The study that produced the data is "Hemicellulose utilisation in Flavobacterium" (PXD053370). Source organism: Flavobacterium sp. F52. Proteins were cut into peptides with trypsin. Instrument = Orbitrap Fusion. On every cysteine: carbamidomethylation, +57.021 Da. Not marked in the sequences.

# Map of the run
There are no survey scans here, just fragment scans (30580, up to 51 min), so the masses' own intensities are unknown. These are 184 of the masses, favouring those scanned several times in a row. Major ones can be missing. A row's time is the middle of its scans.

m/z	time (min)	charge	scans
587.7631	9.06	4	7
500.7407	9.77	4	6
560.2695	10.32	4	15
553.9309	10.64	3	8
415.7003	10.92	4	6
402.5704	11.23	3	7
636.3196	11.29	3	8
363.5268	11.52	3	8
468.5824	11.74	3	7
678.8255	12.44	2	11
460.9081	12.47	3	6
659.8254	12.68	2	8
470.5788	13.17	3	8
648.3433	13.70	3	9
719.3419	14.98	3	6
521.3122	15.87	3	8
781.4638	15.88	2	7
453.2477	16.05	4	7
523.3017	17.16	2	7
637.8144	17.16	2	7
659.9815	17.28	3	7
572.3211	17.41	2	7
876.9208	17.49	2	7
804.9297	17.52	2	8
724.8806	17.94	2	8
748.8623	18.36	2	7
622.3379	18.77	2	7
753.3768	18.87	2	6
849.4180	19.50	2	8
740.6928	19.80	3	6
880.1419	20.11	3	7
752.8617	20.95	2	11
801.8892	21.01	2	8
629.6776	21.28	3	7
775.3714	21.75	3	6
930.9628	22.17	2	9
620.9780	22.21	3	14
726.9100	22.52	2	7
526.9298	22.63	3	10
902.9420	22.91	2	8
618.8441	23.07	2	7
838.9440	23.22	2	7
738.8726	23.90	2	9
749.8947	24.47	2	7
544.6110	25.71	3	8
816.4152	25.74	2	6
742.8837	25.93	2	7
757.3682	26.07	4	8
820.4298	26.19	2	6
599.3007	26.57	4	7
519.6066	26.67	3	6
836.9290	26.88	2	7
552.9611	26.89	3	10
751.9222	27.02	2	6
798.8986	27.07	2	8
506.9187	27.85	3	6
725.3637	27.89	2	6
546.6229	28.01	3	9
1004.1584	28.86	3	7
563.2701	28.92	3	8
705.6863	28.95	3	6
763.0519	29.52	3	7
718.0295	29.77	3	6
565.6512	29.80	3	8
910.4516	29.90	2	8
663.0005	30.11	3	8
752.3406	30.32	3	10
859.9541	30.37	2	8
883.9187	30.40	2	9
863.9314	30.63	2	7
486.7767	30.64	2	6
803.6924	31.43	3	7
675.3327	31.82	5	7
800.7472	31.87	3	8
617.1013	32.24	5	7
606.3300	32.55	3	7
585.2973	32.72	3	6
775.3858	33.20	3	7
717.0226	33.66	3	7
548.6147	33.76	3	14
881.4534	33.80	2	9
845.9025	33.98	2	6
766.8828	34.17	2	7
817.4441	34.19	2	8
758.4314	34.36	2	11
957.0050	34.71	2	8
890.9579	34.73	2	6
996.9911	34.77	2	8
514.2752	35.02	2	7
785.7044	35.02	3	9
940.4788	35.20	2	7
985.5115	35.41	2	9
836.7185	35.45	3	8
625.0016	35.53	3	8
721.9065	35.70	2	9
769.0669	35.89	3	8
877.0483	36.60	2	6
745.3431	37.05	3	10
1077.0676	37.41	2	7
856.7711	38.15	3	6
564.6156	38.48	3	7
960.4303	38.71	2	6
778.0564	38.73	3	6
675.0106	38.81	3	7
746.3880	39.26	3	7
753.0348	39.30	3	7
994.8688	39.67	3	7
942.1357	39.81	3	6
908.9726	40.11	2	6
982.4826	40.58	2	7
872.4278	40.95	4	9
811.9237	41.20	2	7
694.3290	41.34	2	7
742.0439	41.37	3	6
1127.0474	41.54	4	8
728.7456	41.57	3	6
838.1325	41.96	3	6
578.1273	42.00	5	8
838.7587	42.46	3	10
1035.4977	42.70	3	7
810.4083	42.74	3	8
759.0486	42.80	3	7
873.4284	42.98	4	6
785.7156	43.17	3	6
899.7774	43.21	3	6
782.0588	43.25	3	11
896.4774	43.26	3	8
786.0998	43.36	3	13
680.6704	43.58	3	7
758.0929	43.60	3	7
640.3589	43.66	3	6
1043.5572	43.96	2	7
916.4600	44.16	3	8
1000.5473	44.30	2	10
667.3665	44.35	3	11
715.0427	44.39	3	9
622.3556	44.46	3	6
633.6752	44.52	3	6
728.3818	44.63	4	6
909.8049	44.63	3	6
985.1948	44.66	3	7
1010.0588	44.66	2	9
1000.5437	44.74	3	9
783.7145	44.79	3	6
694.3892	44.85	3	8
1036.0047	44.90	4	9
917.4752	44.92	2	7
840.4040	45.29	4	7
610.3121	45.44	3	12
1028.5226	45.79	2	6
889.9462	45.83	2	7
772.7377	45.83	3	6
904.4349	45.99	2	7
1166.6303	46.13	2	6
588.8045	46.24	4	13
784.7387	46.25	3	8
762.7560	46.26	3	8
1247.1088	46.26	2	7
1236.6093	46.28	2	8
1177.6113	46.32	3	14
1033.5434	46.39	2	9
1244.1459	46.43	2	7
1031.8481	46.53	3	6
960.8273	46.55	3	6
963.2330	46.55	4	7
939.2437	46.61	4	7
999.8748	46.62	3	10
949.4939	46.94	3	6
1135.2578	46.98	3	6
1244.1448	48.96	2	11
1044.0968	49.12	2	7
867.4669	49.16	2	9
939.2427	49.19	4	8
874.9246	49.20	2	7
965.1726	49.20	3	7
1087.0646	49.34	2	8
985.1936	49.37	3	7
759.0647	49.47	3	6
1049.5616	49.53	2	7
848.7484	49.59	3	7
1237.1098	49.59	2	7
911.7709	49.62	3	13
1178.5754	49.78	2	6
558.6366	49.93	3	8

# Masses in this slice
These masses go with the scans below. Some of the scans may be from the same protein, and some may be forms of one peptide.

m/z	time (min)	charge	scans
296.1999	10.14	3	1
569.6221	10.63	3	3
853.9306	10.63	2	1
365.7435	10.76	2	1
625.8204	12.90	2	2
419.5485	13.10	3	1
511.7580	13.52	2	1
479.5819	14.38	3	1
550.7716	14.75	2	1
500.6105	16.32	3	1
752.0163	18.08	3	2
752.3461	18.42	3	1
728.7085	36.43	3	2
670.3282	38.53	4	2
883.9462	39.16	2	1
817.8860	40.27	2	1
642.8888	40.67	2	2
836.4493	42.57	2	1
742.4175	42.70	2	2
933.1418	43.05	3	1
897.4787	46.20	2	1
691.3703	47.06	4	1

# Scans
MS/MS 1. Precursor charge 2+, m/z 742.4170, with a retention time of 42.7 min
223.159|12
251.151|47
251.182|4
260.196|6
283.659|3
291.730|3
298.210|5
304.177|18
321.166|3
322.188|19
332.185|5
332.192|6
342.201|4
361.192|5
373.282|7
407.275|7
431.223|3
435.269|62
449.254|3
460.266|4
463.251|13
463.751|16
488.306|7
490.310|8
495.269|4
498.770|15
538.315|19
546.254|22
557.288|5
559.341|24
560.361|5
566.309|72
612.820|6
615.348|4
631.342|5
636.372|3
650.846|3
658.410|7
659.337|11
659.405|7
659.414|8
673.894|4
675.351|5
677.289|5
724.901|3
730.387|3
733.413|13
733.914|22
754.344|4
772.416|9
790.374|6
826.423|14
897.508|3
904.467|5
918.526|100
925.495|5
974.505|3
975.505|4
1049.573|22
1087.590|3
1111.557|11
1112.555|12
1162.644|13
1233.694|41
Assigned peaks: {"223.159": "a(2)", "251.151": "b(2)", "260.196": "y(2)", "298.210": "int(LAL)", "304.177": "b(3)-18", "322.188": "b(3)", "332.185": "b(6)(2+)", "342.201": "int(DLL)", "373.282": "y(3)", "407.275": "a(4)", "435.269": "b(4)", "463.251": "b(8)(2+)", "488.306": "y(4)", "498.770": "b(9)(2+)", "538.315": "a(5)", "546.254": "int(PYVAD)", "559.341": "y(5)", "566.309": "b(5)", "612.820": "b(11)(2+)", "658.410": "y(6)", "659.337": "int(PYVADL)", "673.894": "y(12)(2+)", "733.413": "precursor-18(2+)", "733.914": "precursor-17(2+)", "826.423": "b(7)", "918.526": "y(8)", "925.495": "b(8)", "1049.573": "y(9)", "1111.557": "b(10)", "1112.555": "b(10) isotope", "1162.644": "y(10)", "1233.694": "y(11)"}
Assignment: HLALMPYVADLLK
Estimated probability: 0.99
Other candidates: none

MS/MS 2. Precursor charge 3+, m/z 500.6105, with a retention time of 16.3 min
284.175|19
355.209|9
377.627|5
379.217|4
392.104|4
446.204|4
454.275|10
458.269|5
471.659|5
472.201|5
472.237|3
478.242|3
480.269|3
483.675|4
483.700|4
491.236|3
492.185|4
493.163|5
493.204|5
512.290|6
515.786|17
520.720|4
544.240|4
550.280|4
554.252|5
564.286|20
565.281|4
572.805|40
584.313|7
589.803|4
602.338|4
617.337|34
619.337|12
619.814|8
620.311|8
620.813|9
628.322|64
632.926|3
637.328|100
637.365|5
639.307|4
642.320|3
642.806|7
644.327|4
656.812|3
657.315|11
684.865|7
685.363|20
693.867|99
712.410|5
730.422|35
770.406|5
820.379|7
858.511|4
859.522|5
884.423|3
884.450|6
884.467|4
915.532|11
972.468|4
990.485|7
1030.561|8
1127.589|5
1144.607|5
Assigned peaks: {"284.175": "y(2)", "355.209": "y(3)", "454.275": "y(4)", "458.269": "y(8)(2+)", "472.201": "int(IEND)", "515.786": "y(9)(2+)", "564.286": "y(10)-17(2+)", "572.805": "y(10)(2+)", "617.337": "y(5)", "628.322": "y(11)-18(2+)", "637.328": "y(11)(2+)", "642.320": "b(6)", "684.865": "y(12)-18(2+)", "685.363": "y(12)-17(2+)", "693.867": "y(12)(2+)", "730.422": "y(6)", "770.406": "b(7)", "858.511": "y(7)", "915.532": "y(8)", "1030.561": "y(9)", "1127.589": "b(10)-18", "1144.607": "y(10)"}
Assignment: IIENDGKLYVAHK
Estimated probability: 0.99
Other candidates: none

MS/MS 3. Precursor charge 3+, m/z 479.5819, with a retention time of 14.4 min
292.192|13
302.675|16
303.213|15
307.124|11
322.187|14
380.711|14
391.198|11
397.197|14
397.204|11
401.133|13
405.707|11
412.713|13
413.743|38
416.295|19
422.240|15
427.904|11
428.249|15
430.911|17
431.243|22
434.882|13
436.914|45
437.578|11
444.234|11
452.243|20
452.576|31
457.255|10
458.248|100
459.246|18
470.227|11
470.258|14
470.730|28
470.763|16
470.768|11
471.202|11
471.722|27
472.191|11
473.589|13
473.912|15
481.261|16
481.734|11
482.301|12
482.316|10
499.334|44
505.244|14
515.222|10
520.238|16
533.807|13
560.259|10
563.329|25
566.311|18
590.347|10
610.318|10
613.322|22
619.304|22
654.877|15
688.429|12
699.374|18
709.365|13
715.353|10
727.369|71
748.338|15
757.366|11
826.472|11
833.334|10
Assigned peaks: {"303.213": "y(2)", "380.711": "y(7)-64(2+)", "412.713": "y(7)(2+)", "416.295": "y(3)", "458.248": "precursor-64(3+)", "470.227": "y(8)(2+)", "473.589": "precursor-18(3+)", "473.912": "precursor-17(3+)", "499.334": "y(4)-64", "563.329": "y(4)", "613.322": "b(5)", "699.374": "a(7)", "709.365": "b(7)-18", "727.369": "b(7)"}
Assignment: EIRVDGGM[Oxidation]M[Oxidation]LKR
Estimated probability: 0.99
Other candidates: none

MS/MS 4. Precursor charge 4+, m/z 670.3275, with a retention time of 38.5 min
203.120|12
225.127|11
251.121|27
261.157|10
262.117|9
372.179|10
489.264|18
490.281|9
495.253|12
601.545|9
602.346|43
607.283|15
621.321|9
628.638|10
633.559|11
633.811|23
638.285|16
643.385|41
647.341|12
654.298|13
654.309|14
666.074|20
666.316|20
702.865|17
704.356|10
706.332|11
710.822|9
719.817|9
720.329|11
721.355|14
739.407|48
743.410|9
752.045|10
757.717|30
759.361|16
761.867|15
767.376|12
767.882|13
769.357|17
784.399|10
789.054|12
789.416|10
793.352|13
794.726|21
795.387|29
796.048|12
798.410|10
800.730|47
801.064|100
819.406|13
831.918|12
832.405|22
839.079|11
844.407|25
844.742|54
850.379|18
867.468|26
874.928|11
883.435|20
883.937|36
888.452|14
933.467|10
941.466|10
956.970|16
Assigned peaks: {"251.121": "a(2)", "261.157": "y(2)", "489.264": "y(4)", "602.346": "y(5)", "633.559": "y(20)(4+)", "633.811": "y(20)(4+) isotope", "666.074": "precursor-17(4+)", "702.865": "y(11)(2+)", "710.822": "b(11)-17(2+)", "739.407": "y(6)", "757.717": "y(18)(3+)", "767.376": "y(12)(2+)", "767.882": "y(12)(2+) isotope", "800.730": "y(19)(3+)", "801.064": "y(19)(3+) isotope", "831.918": "y(13)(2+)", "844.407": "y(20)(3+)", "844.742": "b(20)(3+)", "867.468": "y(7)", "888.452": "y(14)(2+)", "956.970": "y(15)(2+)"}
Assignment: FMETEKHLEEYFNIQHIDLNK
Estimated probability: 0.99
Other candidates: none

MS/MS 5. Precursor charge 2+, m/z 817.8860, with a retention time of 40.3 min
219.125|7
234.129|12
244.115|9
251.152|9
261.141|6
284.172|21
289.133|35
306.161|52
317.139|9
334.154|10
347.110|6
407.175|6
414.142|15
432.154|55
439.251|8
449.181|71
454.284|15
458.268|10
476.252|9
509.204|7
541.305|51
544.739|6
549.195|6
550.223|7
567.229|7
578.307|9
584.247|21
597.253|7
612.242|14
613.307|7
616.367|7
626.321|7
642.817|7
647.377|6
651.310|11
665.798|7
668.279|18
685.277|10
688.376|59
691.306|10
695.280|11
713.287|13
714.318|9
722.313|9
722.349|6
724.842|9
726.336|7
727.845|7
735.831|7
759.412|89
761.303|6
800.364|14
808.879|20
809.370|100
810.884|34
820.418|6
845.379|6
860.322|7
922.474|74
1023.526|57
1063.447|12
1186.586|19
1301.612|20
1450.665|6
Assigned peaks: {"251.152": "int(LH)", "284.172": "y(2)", "306.161": "a(2)", "334.154": "b(2)", "449.181": "b(3)", "541.305": "y(5)", "584.247": "a(4)", "612.242": "b(4)", "651.310": "y(11)(2+)", "688.376": "y(6)", "695.280": "b(5)-18", "713.287": "b(5)", "724.842": "y(12)(2+)", "735.831": "b(12)-18(2+)", "759.412": "y(7)", "808.879": "precursor-18(2+)", "809.370": "precursor-17(2+)", "922.474": "y(8)", "1023.526": "y(9)", "1186.586": "y(10)", "1301.612": "y(11)"}
Assignment: WFDYTYAFSGLHK
Estimated probability: 0.99
Other candidates: none

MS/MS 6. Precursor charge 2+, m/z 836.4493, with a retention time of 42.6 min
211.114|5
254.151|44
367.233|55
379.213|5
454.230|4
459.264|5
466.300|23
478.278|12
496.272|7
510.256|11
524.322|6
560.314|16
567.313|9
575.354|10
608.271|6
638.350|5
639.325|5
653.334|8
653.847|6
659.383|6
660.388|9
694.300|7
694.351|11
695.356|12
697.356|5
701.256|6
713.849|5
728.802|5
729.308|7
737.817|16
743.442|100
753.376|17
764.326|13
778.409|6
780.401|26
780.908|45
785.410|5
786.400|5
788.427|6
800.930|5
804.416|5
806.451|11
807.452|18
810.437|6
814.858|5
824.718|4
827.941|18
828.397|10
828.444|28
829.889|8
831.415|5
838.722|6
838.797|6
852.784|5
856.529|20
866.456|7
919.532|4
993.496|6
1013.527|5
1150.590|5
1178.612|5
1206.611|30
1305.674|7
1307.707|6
Assigned peaks: {"367.233": "b(4)", "379.213": "y(3)", "478.278": "y(4)", "496.272": "b(5)", "567.313": "b(6)", "653.334": "y(12)(2+)", "694.351": "y(6)", "807.452": "y(7)", "827.941": "precursor-17(2+)", "828.444": "precursor-17(2+) isotope", "1305.674": "y(12)"}
Assignment: IPGVEALQGITDVGFR
Estimated probability: 0.90
Other candidates: none

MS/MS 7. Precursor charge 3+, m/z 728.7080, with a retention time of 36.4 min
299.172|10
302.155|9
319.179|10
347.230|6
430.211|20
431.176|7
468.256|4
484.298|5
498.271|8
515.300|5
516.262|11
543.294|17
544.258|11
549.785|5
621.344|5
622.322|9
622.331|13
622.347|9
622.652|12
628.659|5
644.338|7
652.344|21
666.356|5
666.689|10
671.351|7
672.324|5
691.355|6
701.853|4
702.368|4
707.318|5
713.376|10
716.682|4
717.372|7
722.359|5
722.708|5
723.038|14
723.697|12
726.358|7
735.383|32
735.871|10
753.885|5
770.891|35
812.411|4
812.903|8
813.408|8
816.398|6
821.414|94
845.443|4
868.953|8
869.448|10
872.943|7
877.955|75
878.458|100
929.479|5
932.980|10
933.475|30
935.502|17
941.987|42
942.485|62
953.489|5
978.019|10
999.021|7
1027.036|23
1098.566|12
Assigned peaks: {"299.172": "int(GLQ)", "302.155": "b(3)", "347.230": "y(3)", "430.211": "b(4)", "431.176": "int(TAEE)", "468.256": "y(8)(2+)", "515.300": "a(5)", "543.294": "b(5)", "549.785": "y(9)(2+)", "621.344": "y(5)", "644.338": "b(6)", "717.372": "y(6)-18", "722.708": "precursor-18(3+)", "723.038": "precursor-17(3+)", "726.358": "y(12)-18(2+)", "735.383": "y(6)", "770.891": "y(13)(2+)", "812.411": "y(14)-18(2+)", "812.903": "y(14)-17(2+)", "813.408": "y(14)-17(2+) isotope", "821.414": "y(14)(2+)", "868.953": "y(15)-18(2+)", "869.448": "y(15)-17(2+)", "877.955": "y(15)(2+)", "878.458": "y(15)(2+) isotope", "932.980": "y(16)-18(2+)", "933.475": "y(16)-17(2+)", "935.502": "y(8)", "941.987": "y(16)(2+)", "942.485": "y(16)(2+) isotope", "1027.036": "y(18)(2+)", "1098.566": "y(9)"}
Assignment: MGLQLTAEEIYSINHHSLK
Estimated probability: 0.99
Other candidates: none

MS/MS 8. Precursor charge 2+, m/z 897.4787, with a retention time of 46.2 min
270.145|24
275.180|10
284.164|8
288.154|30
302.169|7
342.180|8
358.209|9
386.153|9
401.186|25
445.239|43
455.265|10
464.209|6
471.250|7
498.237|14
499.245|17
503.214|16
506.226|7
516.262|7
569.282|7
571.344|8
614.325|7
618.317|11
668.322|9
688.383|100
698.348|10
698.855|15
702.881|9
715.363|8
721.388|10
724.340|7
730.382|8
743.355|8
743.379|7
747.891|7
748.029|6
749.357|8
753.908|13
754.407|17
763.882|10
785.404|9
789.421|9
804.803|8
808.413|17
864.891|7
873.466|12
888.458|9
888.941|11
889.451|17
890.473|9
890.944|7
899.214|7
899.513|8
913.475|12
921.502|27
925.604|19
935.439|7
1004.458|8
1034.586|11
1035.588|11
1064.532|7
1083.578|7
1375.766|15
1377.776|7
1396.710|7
Assigned peaks: {"270.145": "b(3)-18", "288.154": "b(3)", "358.209": "y(3)", "401.186": "b(4)-18", "445.239": "y(4)", "455.265": "int(PMLI)", "498.237": "b(5)-18", "688.383": "y(12)(2+)", "721.388": "y(6)", "753.908": "y(13)(2+)", "754.407": "y(13)(2+) isotope", "808.413": "y(7)", "873.466": "b(8)", "888.458": "precursor-18(2+)", "921.502": "y(8)", "1034.586": "y(9)", "1035.588": "y(9) isotope", "1375.766": "y(12)"}
Assignment: SLSMPMLILSLYSPNK
Estimated probability: 0.99
Other candidates: none

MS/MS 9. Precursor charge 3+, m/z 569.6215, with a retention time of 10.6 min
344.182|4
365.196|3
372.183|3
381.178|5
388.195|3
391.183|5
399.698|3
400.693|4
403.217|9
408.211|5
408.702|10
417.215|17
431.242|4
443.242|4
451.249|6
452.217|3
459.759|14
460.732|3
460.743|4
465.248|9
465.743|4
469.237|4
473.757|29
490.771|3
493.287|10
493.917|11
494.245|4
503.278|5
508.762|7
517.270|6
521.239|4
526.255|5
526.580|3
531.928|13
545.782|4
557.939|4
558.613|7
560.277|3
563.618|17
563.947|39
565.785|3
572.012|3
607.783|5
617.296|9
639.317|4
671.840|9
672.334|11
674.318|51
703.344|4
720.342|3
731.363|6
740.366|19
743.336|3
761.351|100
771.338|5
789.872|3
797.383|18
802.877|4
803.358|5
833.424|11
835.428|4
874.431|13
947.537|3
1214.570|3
Assigned peaks: {"344.182": "b(6)-17(2+)", "365.196": "b(3)", "381.178": "y(7)(2+)", "408.211": "b(7)-18(2+)", "408.702": "b(7)-17(2+)", "417.215": "b(7)(2+)", "465.248": "b(8)-17(2+)", "469.237": "int(KPNE)", "473.757": "b(8)(2+)", "493.287": "b(4)", "508.762": "b(9)-17(2+)", "517.270": "b(9)(2+)", "531.928": "y(14)(3+)", "545.782": "b(10)(2+)", "560.277": "y(4)", "563.618": "precursor-18(3+)", "563.947": "precursor-17(3+)", "565.785": "b(11)-17(2+)", "607.783": "y(11)(2+)", "617.296": "y(5)", "671.840": "y(12)(2+)", "674.318": "y(6)", "731.363": "y(13)-18(2+)", "740.366": "y(13)(2+)", "743.336": "y(7)-18", "761.351": "y(7)", "797.383": "y(14)(2+)", "833.424": "b(7)", "874.431": "y(8)", "1214.570": "y(11)"}
Assignment: INHKPNELSGGEQQR
Estimated probability: 0.99
Other candidates: none

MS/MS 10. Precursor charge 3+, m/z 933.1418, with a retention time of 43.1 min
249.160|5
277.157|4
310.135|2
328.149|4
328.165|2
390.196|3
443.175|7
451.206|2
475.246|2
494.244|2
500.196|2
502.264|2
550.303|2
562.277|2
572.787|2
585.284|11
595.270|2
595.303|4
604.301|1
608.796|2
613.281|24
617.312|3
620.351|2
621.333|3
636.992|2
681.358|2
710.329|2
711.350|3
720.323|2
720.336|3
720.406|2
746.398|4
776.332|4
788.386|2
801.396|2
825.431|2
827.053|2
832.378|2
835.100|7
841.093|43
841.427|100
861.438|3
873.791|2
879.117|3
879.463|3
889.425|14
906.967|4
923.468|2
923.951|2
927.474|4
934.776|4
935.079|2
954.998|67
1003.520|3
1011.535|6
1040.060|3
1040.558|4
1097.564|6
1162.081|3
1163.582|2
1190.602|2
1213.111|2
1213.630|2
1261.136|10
Assigned peaks: {"249.160": "a(2)", "277.157": "b(2)", "328.149": "int(PTE)", "390.196": "y(3)", "443.175": "int(PTED)", "475.246": "b(4)", "500.196": "int(PTEDG)", "502.264": "y(8)(2+)", "595.303": "y(9)(2+)", "604.301": "b(5)", "613.281": "int(PTEDGL)", "746.398": "y(6)", "776.332": "b(7)", "801.396": "y(14)(2+)", "841.093": "y(23)(3+)", "841.427": "y(23)(3+) isotope", "889.425": "b(8)", "927.474": "precursor-17(3+)", "954.998": "y(17)(2+)", "1003.520": "y(8)", "1011.535": "y(18)(2+)", "1040.060": "y(19)(2+)", "1040.558": "y(19)(2+) isotope", "1097.564": "y(20)(2+)", "1162.081": "y(21)(2+)", "1261.136": "y(23)(2+)"}
Assignment: YLPTEDGLPPLGNAAVWAWDIKENK
Estimated probability: 0.90
Other candidates: none

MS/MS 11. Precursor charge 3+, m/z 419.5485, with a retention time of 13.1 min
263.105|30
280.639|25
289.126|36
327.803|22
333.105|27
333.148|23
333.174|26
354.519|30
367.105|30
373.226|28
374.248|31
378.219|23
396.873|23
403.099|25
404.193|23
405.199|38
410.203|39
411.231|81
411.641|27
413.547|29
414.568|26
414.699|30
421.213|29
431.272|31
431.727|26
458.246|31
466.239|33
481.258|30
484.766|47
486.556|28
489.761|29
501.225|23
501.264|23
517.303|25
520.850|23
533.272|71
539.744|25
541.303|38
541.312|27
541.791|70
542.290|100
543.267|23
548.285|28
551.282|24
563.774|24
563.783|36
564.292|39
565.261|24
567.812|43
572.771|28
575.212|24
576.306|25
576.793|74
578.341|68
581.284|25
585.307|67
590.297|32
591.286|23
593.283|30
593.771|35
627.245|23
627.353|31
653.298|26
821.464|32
Assigned peaks: {"411.231": "y(6)(2+)", "413.547": "precursor-18(3+)", "431.272": "y(3)", "484.766": "y(7)(2+)", "533.272": "y(8)-17(2+)", "541.791": "y(8)(2+)", "576.306": "y(9)-18(2+)", "576.793": "y(9)-17(2+)", "578.341": "y(4)", "585.307": "y(9)(2+)", "821.464": "y(6)"}
Assignment: SSNFDKFQKR
Estimated probability: 0.99
Other candidates: none

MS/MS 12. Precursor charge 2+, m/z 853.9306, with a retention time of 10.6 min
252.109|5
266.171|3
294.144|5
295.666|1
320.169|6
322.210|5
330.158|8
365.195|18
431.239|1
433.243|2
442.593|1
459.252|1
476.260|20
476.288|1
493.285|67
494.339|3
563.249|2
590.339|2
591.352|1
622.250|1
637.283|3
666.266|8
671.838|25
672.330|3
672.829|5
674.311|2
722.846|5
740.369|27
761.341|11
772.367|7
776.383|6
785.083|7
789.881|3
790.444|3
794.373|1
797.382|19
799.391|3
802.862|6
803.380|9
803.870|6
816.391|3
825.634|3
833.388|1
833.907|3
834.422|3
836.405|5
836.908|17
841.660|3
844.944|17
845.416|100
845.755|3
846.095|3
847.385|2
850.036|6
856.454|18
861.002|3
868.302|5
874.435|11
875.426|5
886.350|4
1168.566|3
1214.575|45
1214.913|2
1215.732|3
Same neutral mass as scan 9, in a different charge state and at about the same time. The peaks in common include scan 9's b(4), y(6), y(7), y(8), y(11), y(12)(2+), y(13)(2+) and y(14)(2+).
Assigned peaks: {"252.109": "int(NH)", "365.195": "b(3)", "431.239": "y(3)", "476.260": "b(4)-17", "493.285": "b(4)", "590.339": "b(5)", "671.838": "y(12)(2+)", "674.311": "y(6)", "740.369": "y(13)(2+)", "761.341": "y(7)", "797.382": "y(14)(2+)", "816.391": "b(7)-17", "844.944": "precursor-18(2+)", "845.416": "precursor-17(2+)", "874.435": "y(8)", "1214.575": "y(11)"}
Assignment: INHKPNELSGGEQQR
Estimated probability: 0.99
Other candidates: none

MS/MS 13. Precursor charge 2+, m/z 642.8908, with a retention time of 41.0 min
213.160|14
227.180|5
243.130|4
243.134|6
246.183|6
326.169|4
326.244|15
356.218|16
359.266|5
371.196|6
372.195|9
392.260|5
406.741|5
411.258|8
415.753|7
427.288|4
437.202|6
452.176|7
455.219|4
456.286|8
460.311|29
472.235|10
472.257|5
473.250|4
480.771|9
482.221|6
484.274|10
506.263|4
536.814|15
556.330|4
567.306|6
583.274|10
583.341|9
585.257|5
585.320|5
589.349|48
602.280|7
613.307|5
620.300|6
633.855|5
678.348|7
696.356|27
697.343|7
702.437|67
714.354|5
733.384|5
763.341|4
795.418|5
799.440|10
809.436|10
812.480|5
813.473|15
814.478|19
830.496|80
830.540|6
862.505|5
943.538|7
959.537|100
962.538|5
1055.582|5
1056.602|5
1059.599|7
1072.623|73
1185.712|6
Assigned peaks: {"213.160": "b(2)", "243.134": "int(LE)", "246.183": "y(2)", "326.244": "b(3)", "356.218": "int(LLE)", "359.266": "y(3)", "406.741": "y(7)-18(2+)", "415.753": "y(7)(2+)", "460.311": "y(4)", "484.274": "int(LLEQ)", "536.814": "y(9)(2+)", "583.341": "b(5)", "589.349": "y(5)", "702.437": "y(6)", "812.480": "y(7)-18", "813.473": "y(7)-17", "830.496": "y(7)", "959.537": "y(8)", "1055.582": "y(9)-17", "1072.623": "y(9)", "1185.712": "y(10)"}
Assignment: VLLEQIETIVK
Estimated probability: 0.99
Other candidates: none

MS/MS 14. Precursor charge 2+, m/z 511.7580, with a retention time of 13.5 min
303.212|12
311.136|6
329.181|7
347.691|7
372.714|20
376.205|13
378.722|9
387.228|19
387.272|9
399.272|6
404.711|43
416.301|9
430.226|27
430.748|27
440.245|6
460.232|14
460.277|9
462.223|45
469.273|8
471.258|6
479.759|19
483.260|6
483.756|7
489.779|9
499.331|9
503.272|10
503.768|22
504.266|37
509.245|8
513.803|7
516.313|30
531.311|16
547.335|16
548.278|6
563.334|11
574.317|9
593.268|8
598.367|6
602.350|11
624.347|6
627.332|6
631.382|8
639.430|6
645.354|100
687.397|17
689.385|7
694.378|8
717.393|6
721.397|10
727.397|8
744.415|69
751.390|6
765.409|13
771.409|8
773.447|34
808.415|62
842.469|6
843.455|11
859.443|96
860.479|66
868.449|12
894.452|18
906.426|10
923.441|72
Assigned peaks: {"303.212": "y(2)", "311.136": "b(4)-18", "347.691": "y(5)(2+)", "372.714": "y(7)-64(2+)", "376.205": "y(6)(2+)", "399.272": "y(3)-17", "404.711": "y(7)(2+)", "416.301": "y(3)", "430.226": "y(8)-64(2+)", "462.223": "y(8)(2+)", "479.759": "precursor-64(2+)", "547.335": "y(4)", "687.397": "y(6)-64", "694.378": "y(5)", "744.415": "y(7)-64", "751.390": "y(6)", "808.415": "y(7)", "859.443": "y(8)-64", "906.426": "y(8)-17", "923.441": "y(8)"}
Assignment: VDGGM[Oxidation]MLKR
Estimated probability: 0.65
Other candidates: VDGGMM[Oxidation]LKR (prob. 0.30)

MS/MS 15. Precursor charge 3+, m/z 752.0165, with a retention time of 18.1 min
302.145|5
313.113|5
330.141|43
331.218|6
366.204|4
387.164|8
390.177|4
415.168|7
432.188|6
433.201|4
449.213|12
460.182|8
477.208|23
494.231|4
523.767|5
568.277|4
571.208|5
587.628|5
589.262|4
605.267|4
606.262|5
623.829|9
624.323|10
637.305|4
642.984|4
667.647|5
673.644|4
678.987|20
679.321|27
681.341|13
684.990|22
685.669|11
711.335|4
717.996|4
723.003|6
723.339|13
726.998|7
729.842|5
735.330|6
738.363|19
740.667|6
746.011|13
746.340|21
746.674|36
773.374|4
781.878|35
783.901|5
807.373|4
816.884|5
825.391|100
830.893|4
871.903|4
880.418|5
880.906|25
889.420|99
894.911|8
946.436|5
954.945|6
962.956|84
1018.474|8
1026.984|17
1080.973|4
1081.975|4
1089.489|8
Assigned peaks: {"302.145": "a(3)", "313.113": "b(3)-17", "330.141": "b(3)", "331.218": "y(2)", "390.177": "int(NQF)", "449.213": "a(4)", "460.182": "b(4)-17", "477.208": "b(4)", "523.767": "y(9)(2+)", "605.267": "b(5)", "623.829": "y(11)(2+)", "681.341": "y(12)(2+)", "684.990": "y(18)(3+)", "723.003": "y(19)(3+)", "723.339": "y(19)(3+) isotope", "729.842": "y(13)-17(2+)", "738.363": "y(13)(2+)", "746.011": "precursor-18(3+)", "746.340": "precursor-17(3+)", "746.674": "precursor-17(3+) isotope", "773.374": "y(14)-17(2+)", "781.878": "y(14)(2+)", "816.884": "y(15)-17(2+)", "825.391": "y(15)(2+)", "880.418": "y(16)-18(2+)", "880.906": "y(16)-17(2+)", "889.420": "y(16)(2+)", "962.956": "y(17)(2+)", "1018.474": "y(18)-17(2+)", "1026.984": "y(18)(2+)"}
Assignment: SNQFQSSNDLSNTTAVNDRR
Estimated probability: 0.99
Other candidates: none

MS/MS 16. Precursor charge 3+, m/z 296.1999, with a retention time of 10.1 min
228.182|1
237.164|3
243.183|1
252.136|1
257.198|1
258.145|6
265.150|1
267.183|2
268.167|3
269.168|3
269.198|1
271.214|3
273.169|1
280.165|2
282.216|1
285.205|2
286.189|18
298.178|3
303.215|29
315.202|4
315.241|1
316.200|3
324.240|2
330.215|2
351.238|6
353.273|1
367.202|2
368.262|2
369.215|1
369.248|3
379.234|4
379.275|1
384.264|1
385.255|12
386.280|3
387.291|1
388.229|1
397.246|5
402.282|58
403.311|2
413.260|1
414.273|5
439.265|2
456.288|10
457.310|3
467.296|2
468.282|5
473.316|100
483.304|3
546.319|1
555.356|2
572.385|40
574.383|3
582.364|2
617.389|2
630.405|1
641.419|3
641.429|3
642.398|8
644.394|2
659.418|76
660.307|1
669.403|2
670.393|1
Assigned peaks: {"237.164": "y(4)(2+)", "258.145": "int(SVA)", "285.205": "y(2)-18", "286.189": "y(2)-17", "298.178": "b(3)-17", "303.215": "y(2)", "315.202": "b(3)", "330.215": "y(6)(2+)", "385.255": "y(3)-17", "397.246": "b(4)-17", "402.282": "y(3)", "414.273": "b(4)", "456.288": "y(4)-17", "467.296": "b(5)-18", "468.282": "b(5)-17", "473.316": "y(4)", "555.356": "y(5)-17", "572.385": "y(5)", "641.419": "y(6)-18", "642.398": "y(6)-17", "659.418": "y(6)"}
Assignment: KVSVAVKR
Estimated probability: 0.99
Other candidates: none

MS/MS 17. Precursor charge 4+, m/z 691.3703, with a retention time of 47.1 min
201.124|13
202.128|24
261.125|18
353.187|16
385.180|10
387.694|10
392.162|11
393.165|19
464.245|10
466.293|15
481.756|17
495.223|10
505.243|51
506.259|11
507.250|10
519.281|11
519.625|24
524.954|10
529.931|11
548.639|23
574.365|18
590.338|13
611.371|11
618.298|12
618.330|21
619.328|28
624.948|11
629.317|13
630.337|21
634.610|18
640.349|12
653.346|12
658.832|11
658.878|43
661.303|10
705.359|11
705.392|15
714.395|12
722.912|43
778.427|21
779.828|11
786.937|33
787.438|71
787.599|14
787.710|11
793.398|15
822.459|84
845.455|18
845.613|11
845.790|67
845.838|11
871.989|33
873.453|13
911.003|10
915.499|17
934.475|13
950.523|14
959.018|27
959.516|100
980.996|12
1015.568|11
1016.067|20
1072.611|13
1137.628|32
Assigned peaks: {"201.124": "a(2)", "385.180": "int(AQQG)", "392.162": "int(PYM)", "505.243": "int(IPYM)", "524.954": "y(13)(3+)", "548.639": "y(14)(3+)", "574.365": "y(4)", "618.330": "int(PYMLI)", "658.878": "y(11)(2+)", "705.359": "int(PYMLIS)", "714.395": "y(12)-17(2+)", "722.912": "y(12)(2+)", "778.427": "y(13)-17(2+)", "786.937": "y(13)(2+)", "822.459": "y(14)(2+)", "845.455": "y(22)(3+)", "871.989": "y(15)(2+)", "915.499": "y(16)(2+)", "950.523": "y(17)-17(2+)", "959.018": "y(17)(2+)", "1015.568": "y(18)(2+)", "1016.067": "y(18)(2+) isotope", "1137.628": "y(20)(2+)"}
Assignment: DIPYMLISSVAQQGLTDLKDKLWK
Estimated probability: 0.90
Other candidates: none

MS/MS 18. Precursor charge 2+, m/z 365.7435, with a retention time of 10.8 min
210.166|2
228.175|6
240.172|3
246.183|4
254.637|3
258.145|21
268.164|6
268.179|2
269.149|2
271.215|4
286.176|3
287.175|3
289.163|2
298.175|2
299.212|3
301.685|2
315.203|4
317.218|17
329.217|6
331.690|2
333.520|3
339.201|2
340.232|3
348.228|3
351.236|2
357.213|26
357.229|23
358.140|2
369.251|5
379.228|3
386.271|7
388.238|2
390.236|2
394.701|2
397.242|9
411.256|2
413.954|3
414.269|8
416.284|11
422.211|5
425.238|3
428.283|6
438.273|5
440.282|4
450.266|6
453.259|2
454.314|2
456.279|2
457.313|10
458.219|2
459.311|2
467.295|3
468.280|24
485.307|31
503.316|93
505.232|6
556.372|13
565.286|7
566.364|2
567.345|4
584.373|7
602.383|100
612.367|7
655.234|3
Against scan 16, the neutral mass is about 156.11 Da lighter. Recurring here: that scan's b(3) and b(4). Shifted by that mass: scan 16's y(3) to 246.183 (y(2) here), y(4) to 317.218 (y(3) here), y(5) to 416.284 (y(4) here), y(6) to 503.316 (y(5) here).
Assigned peaks: {"246.183": "y(2)", "258.145": "int(SVA)", "268.164": "int(VSV-18)", "286.176": "int(VSV)", "298.175": "b(3)-17", "315.203": "b(3)", "317.218": "y(3)", "357.213": "int(VSVA)", "357.229": "precursor-17(2+)", "397.242": "b(4)-17", "414.269": "b(4)", "416.284": "y(4)", "457.313": "a(5)", "467.295": "b(5)-18", "468.280": "b(5)-17", "485.307": "b(5)", "503.316": "y(5)", "566.364": "b(6)-18", "567.345": "b(6)-17", "584.373": "b(6)", "602.383": "y(6)"}
Assignment: KVSVAVK
Estimated probability: 0.99
Other candidates: none

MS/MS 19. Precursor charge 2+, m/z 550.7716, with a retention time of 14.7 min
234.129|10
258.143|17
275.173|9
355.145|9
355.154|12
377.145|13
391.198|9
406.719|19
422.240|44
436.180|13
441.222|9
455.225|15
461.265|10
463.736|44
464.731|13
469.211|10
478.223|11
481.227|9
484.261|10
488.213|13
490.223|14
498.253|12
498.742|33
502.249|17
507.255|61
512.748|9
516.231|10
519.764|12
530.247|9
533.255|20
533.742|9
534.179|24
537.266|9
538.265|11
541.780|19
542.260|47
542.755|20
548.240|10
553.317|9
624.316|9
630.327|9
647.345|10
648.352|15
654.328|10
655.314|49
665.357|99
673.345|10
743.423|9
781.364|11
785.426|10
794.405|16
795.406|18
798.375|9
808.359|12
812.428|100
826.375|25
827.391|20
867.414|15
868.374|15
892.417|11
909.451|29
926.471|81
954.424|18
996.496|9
Compared with scan 11, this peptide measures about 156.10 Da lighter. Shifted by that mass, divided by the ion's charge: scan 11's y(3) to 275.173 (y(2) here), y(4) to 422.240 (y(3) here), y(6) to 665.357 (y(5) here), y(7)(2+) to 406.719 (y(6)(2+) here), y(8)(2+) to 463.736 (y(7)(2+) here).
Assigned peaks: {"258.143": "y(2)-17", "275.173": "y(2)", "377.145": "int(NFD)", "391.198": "int(FDK)", "406.719": "y(6)(2+)", "422.240": "y(3)", "436.180": "b(4)", "455.225": "y(7)-17(2+)", "463.736": "y(7)(2+)", "469.211": "b(8)-17(2+)", "498.253": "y(8)-18(2+)", "498.742": "y(8)-17(2+)", "507.255": "y(8)(2+)", "534.179": "b(5)-17", "538.265": "int(FDKF)", "542.260": "precursor-17(2+)", "647.345": "y(5)-18", "665.357": "y(5)", "794.405": "y(6)-18", "795.406": "y(6)-17", "798.375": "a(7)", "808.359": "b(7)-18", "812.428": "y(6)", "826.375": "b(7)", "909.451": "y(7)-17", "926.471": "y(7)", "954.424": "b(8)", "996.496": "y(8)-17"}
Assignment: SSNFDKFQK
Estimated probability: 0.99
Other candidates: none

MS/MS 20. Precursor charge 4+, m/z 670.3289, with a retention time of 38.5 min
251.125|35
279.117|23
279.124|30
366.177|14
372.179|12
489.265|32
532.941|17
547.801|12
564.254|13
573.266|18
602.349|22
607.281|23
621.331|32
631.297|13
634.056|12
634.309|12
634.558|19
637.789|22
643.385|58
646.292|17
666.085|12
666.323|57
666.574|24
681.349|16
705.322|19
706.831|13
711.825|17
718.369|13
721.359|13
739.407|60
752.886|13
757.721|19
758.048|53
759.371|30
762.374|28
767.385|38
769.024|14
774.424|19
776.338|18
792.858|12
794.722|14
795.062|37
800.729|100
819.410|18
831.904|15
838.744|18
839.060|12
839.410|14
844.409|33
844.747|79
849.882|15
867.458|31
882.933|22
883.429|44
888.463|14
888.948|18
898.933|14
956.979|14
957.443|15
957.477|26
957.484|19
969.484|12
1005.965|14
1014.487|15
Same precursor as scan 4 and at about the same time. Recurring here: scan 4's y(7), y(12)(2+), y(13)(2+), y(14)(2+), y(15)(2+), y(18)(3+), y(19)(3+) and y(20)(3+).
Assigned peaks: {"251.125": "a(2)", "279.117": "b(2)", "366.177": "int(HID)", "372.179": "int(LEE)", "489.265": "y(4)", "547.801": "y(9)(2+)", "564.254": "b(9)-18(2+)", "573.266": "b(9)(2+)", "602.349": "y(5)", "621.331": "y(10)(2+)", "637.789": "b(10)(2+)", "739.407": "y(6)", "757.721": "y(18)(3+)", "767.385": "y(12)(2+)", "769.024": "b(18)(3+)", "792.858": "b(12)(2+)", "800.729": "y(19)(3+)", "831.904": "y(13)(2+)", "844.409": "y(20)(3+)", "844.747": "y(20)(3+) isotope", "849.882": "b(13)(2+)", "867.458": "y(7)", "888.463": "y(14)(2+)", "956.979": "y(15)(2+)", "957.477": "y(15)(2+) isotope", "957.484": "y(15)(2+) isotope"}
Assignment: FMETEKHLEEYFNIQHIDLNK
Estimated probability: 0.99
Other candidates: none

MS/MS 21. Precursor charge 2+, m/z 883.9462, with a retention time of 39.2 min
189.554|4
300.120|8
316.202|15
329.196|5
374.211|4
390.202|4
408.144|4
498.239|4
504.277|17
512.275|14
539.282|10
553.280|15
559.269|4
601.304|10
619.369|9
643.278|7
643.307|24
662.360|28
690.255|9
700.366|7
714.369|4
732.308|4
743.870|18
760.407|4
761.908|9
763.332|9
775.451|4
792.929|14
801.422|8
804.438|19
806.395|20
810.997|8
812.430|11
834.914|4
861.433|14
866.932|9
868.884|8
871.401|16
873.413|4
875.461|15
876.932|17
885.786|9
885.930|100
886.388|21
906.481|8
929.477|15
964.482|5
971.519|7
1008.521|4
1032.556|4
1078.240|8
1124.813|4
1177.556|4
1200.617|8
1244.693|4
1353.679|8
Assigned peaks: {"329.196": "y(3)", "553.280": "b(10)(2+)", "601.304": "b(11)-17(2+)", "643.307": "b(6)", "662.360": "y(6)", "775.451": "y(7)", "861.433": "b(8)", "906.481": "y(8)", "1200.617": "b(11)-18", "1353.679": "y(12)"}
Assignment: GVKENDFAMILGYPGR
Estimated probability: 0.90
Other candidates: none

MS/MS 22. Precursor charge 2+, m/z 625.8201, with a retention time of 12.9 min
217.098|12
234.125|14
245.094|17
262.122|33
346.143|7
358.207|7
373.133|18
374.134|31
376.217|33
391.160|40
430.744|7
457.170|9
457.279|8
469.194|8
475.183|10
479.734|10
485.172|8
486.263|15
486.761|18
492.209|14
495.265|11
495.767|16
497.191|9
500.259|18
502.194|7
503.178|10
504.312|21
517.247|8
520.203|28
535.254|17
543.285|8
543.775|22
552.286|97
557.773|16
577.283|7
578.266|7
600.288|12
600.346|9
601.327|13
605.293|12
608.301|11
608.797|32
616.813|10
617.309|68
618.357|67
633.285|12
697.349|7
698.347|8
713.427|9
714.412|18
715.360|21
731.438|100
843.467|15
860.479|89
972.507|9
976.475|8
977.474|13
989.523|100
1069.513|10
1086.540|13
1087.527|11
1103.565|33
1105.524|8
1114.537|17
Assigned peaks: {"234.125": "a(2)", "245.094": "b(2)-17", "358.207": "y(3)-18", "373.133": "int(NEE)", "374.134": "b(3)-17", "376.217": "y(3)", "391.160": "b(3)", "430.744": "y(7)(2+)", "457.279": "int(LNKT)", "479.734": "b(8)-18(2+)", "486.263": "y(8)-18(2+)", "486.761": "y(8)-18(2+) isotope", "492.209": "a(4)", "495.265": "y(8)(2+)", "502.194": "b(4)-18", "503.178": "b(4)-17", "504.312": "y(4)", "520.203": "b(4)", "543.285": "y(9)-18(2+)", "552.286": "y(9)(2+)", "600.346": "y(5)-18", "601.327": "y(5)-17", "605.293": "a(5)", "616.813": "precursor-18(2+)", "617.309": "precursor-17(2+)", "618.357": "y(5)", "633.285": "b(5)", "713.427": "y(6)-18", "714.412": "y(6)-17", "731.438": "y(6)", "860.479": "y(7)", "976.475": "b(8)", "989.523": "y(8)", "1103.565": "y(9)"}
Assignment: FNEELNKTQK
Estimated probability: 0.99
Other candidates: none

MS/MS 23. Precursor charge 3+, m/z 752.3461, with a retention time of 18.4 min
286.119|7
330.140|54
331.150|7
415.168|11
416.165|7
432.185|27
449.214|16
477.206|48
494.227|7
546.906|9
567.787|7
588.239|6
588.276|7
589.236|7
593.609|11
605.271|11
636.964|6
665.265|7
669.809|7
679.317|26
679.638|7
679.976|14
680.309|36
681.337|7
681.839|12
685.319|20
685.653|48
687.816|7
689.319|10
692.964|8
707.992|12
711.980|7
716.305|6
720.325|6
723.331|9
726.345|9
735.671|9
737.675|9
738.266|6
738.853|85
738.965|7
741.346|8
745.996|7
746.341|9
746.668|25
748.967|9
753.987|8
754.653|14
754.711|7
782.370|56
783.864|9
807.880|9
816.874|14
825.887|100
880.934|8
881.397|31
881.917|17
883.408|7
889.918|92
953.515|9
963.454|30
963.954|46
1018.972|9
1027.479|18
Assigned peaks: {"330.140": "b(3)", "449.214": "a(4)", "477.206": "b(4)", "567.787": "y(10)(2+)", "588.239": "b(5)-17", "605.271": "b(5)", "681.839": "y(12)(2+)", "685.319": "y(18)(3+)", "685.653": "y(18)(3+) isotope", "738.853": "y(13)(2+)", "746.341": "precursor-18(3+)", "746.668": "precursor-17(3+)", "782.370": "y(14)(2+)", "816.874": "y(15)-18(2+)", "825.887": "y(15)(2+)", "881.397": "y(16)-17(2+)", "889.918": "y(16)(2+)", "963.454": "y(17)(2+)", "963.954": "y(17)(2+) isotope", "1018.972": "y(18)-17(2+)", "1027.479": "y(18)(2+)"}
Assignment: SNQFQSSNDLSNTTAVN[Deamidated]DRR
Estimated probability: 0.40
Other candidates: SNQFQSSNDLSN[Deamidated]TTAVNDRR (prob. 0.35); SNQFQSSN[Deamidated]DLSNTTAVNDRR (prob. 0.10)

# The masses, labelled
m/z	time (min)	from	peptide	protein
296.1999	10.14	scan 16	KVSVAVKR	rpsR
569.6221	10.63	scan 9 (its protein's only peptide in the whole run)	INHKPNELSGGEQQR	ABC transporter-like protein (A0A444VUD7) (rests on one peptide)
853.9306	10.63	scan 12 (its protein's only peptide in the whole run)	INHKPNELSGGEQQR	ABC transporter-like protein (A0A444VUD7) (rests on one peptide)
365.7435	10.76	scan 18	KVSVAVK	rpsR
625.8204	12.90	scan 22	FNEELNKTQK	-
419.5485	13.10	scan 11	SSNFDKFQKR	ftsX
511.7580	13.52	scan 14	VDGGM[Oxidation]MLKR (site uncertain)	rplV
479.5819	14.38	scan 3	EIRVDGGM[Oxidation]M[Oxidation]LKR	rplV
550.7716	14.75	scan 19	SSNFDKFQK	ftsX
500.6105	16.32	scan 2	IIENDGKLYVAHK	-
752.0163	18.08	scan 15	SNQFQSSNDLSNTTAVNDRR	-
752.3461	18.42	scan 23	SNQFQSSNDLSNTTAVN[Deamidated]DRR (site uncertain)	-
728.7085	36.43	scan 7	MGLQLTAEEIYSINHHSLK	Dipeptidyl-peptidase (A0A444VWJ3)
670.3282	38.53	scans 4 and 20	FMETEKHLEEYFNIQHIDLNK	-
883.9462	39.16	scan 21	GVKENDFAMILGYPGR	Dipeptidyl-peptidase (A0A444VWJ3)
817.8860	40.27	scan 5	WFDYTYAFSGLHK	-
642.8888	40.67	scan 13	VLLEQIETIVK	-
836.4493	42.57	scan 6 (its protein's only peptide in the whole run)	IPGVEALQGITDVGFR	Gliding motility-associated lipoprotein GldH (A0A444VWS7) (rests on one peptide)
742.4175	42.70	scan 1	HLALMPYVADLLK	rpsR
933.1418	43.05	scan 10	YLPTEDGLPPLGNAAVWAWDIKENK	-
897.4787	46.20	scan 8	SLSMPMLILSLYSPNK	-
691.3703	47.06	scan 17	DIPYMLISSVAQQGLTDLKDKLWK	-

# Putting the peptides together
- Scans 1, 16 and 18: 3 peptides of Small ribosomal subunit protein bS18 (rpsR, A0A1G5GV17, Flavobacterium anhuiense). These scans cover residues 76-83 and 86-98 of its 98 residues.
- Scans 3 and 14: 2 peptides of Large ribosomal subunit protein uL22 (rplV, A0A1G5J6Y2, Flavobacterium anhuiense). These scans cover residues 93-104 of its 137 residues.
- Scans 7 and 21: 2 peptides of Dipeptidyl-peptidase (NU08_3140, A0A444VWJ3, Flavobacterium anhuiense). These scans cover residues 40-58 and 256-271 of its 714 residues.
- Scans 11 and 19: 2 peptides of Cell division protein FtsX (ftsX, A0AAC9CZY6, Flavobacterium anhuiense). These scans cover residues 2-11 of its 291 residues.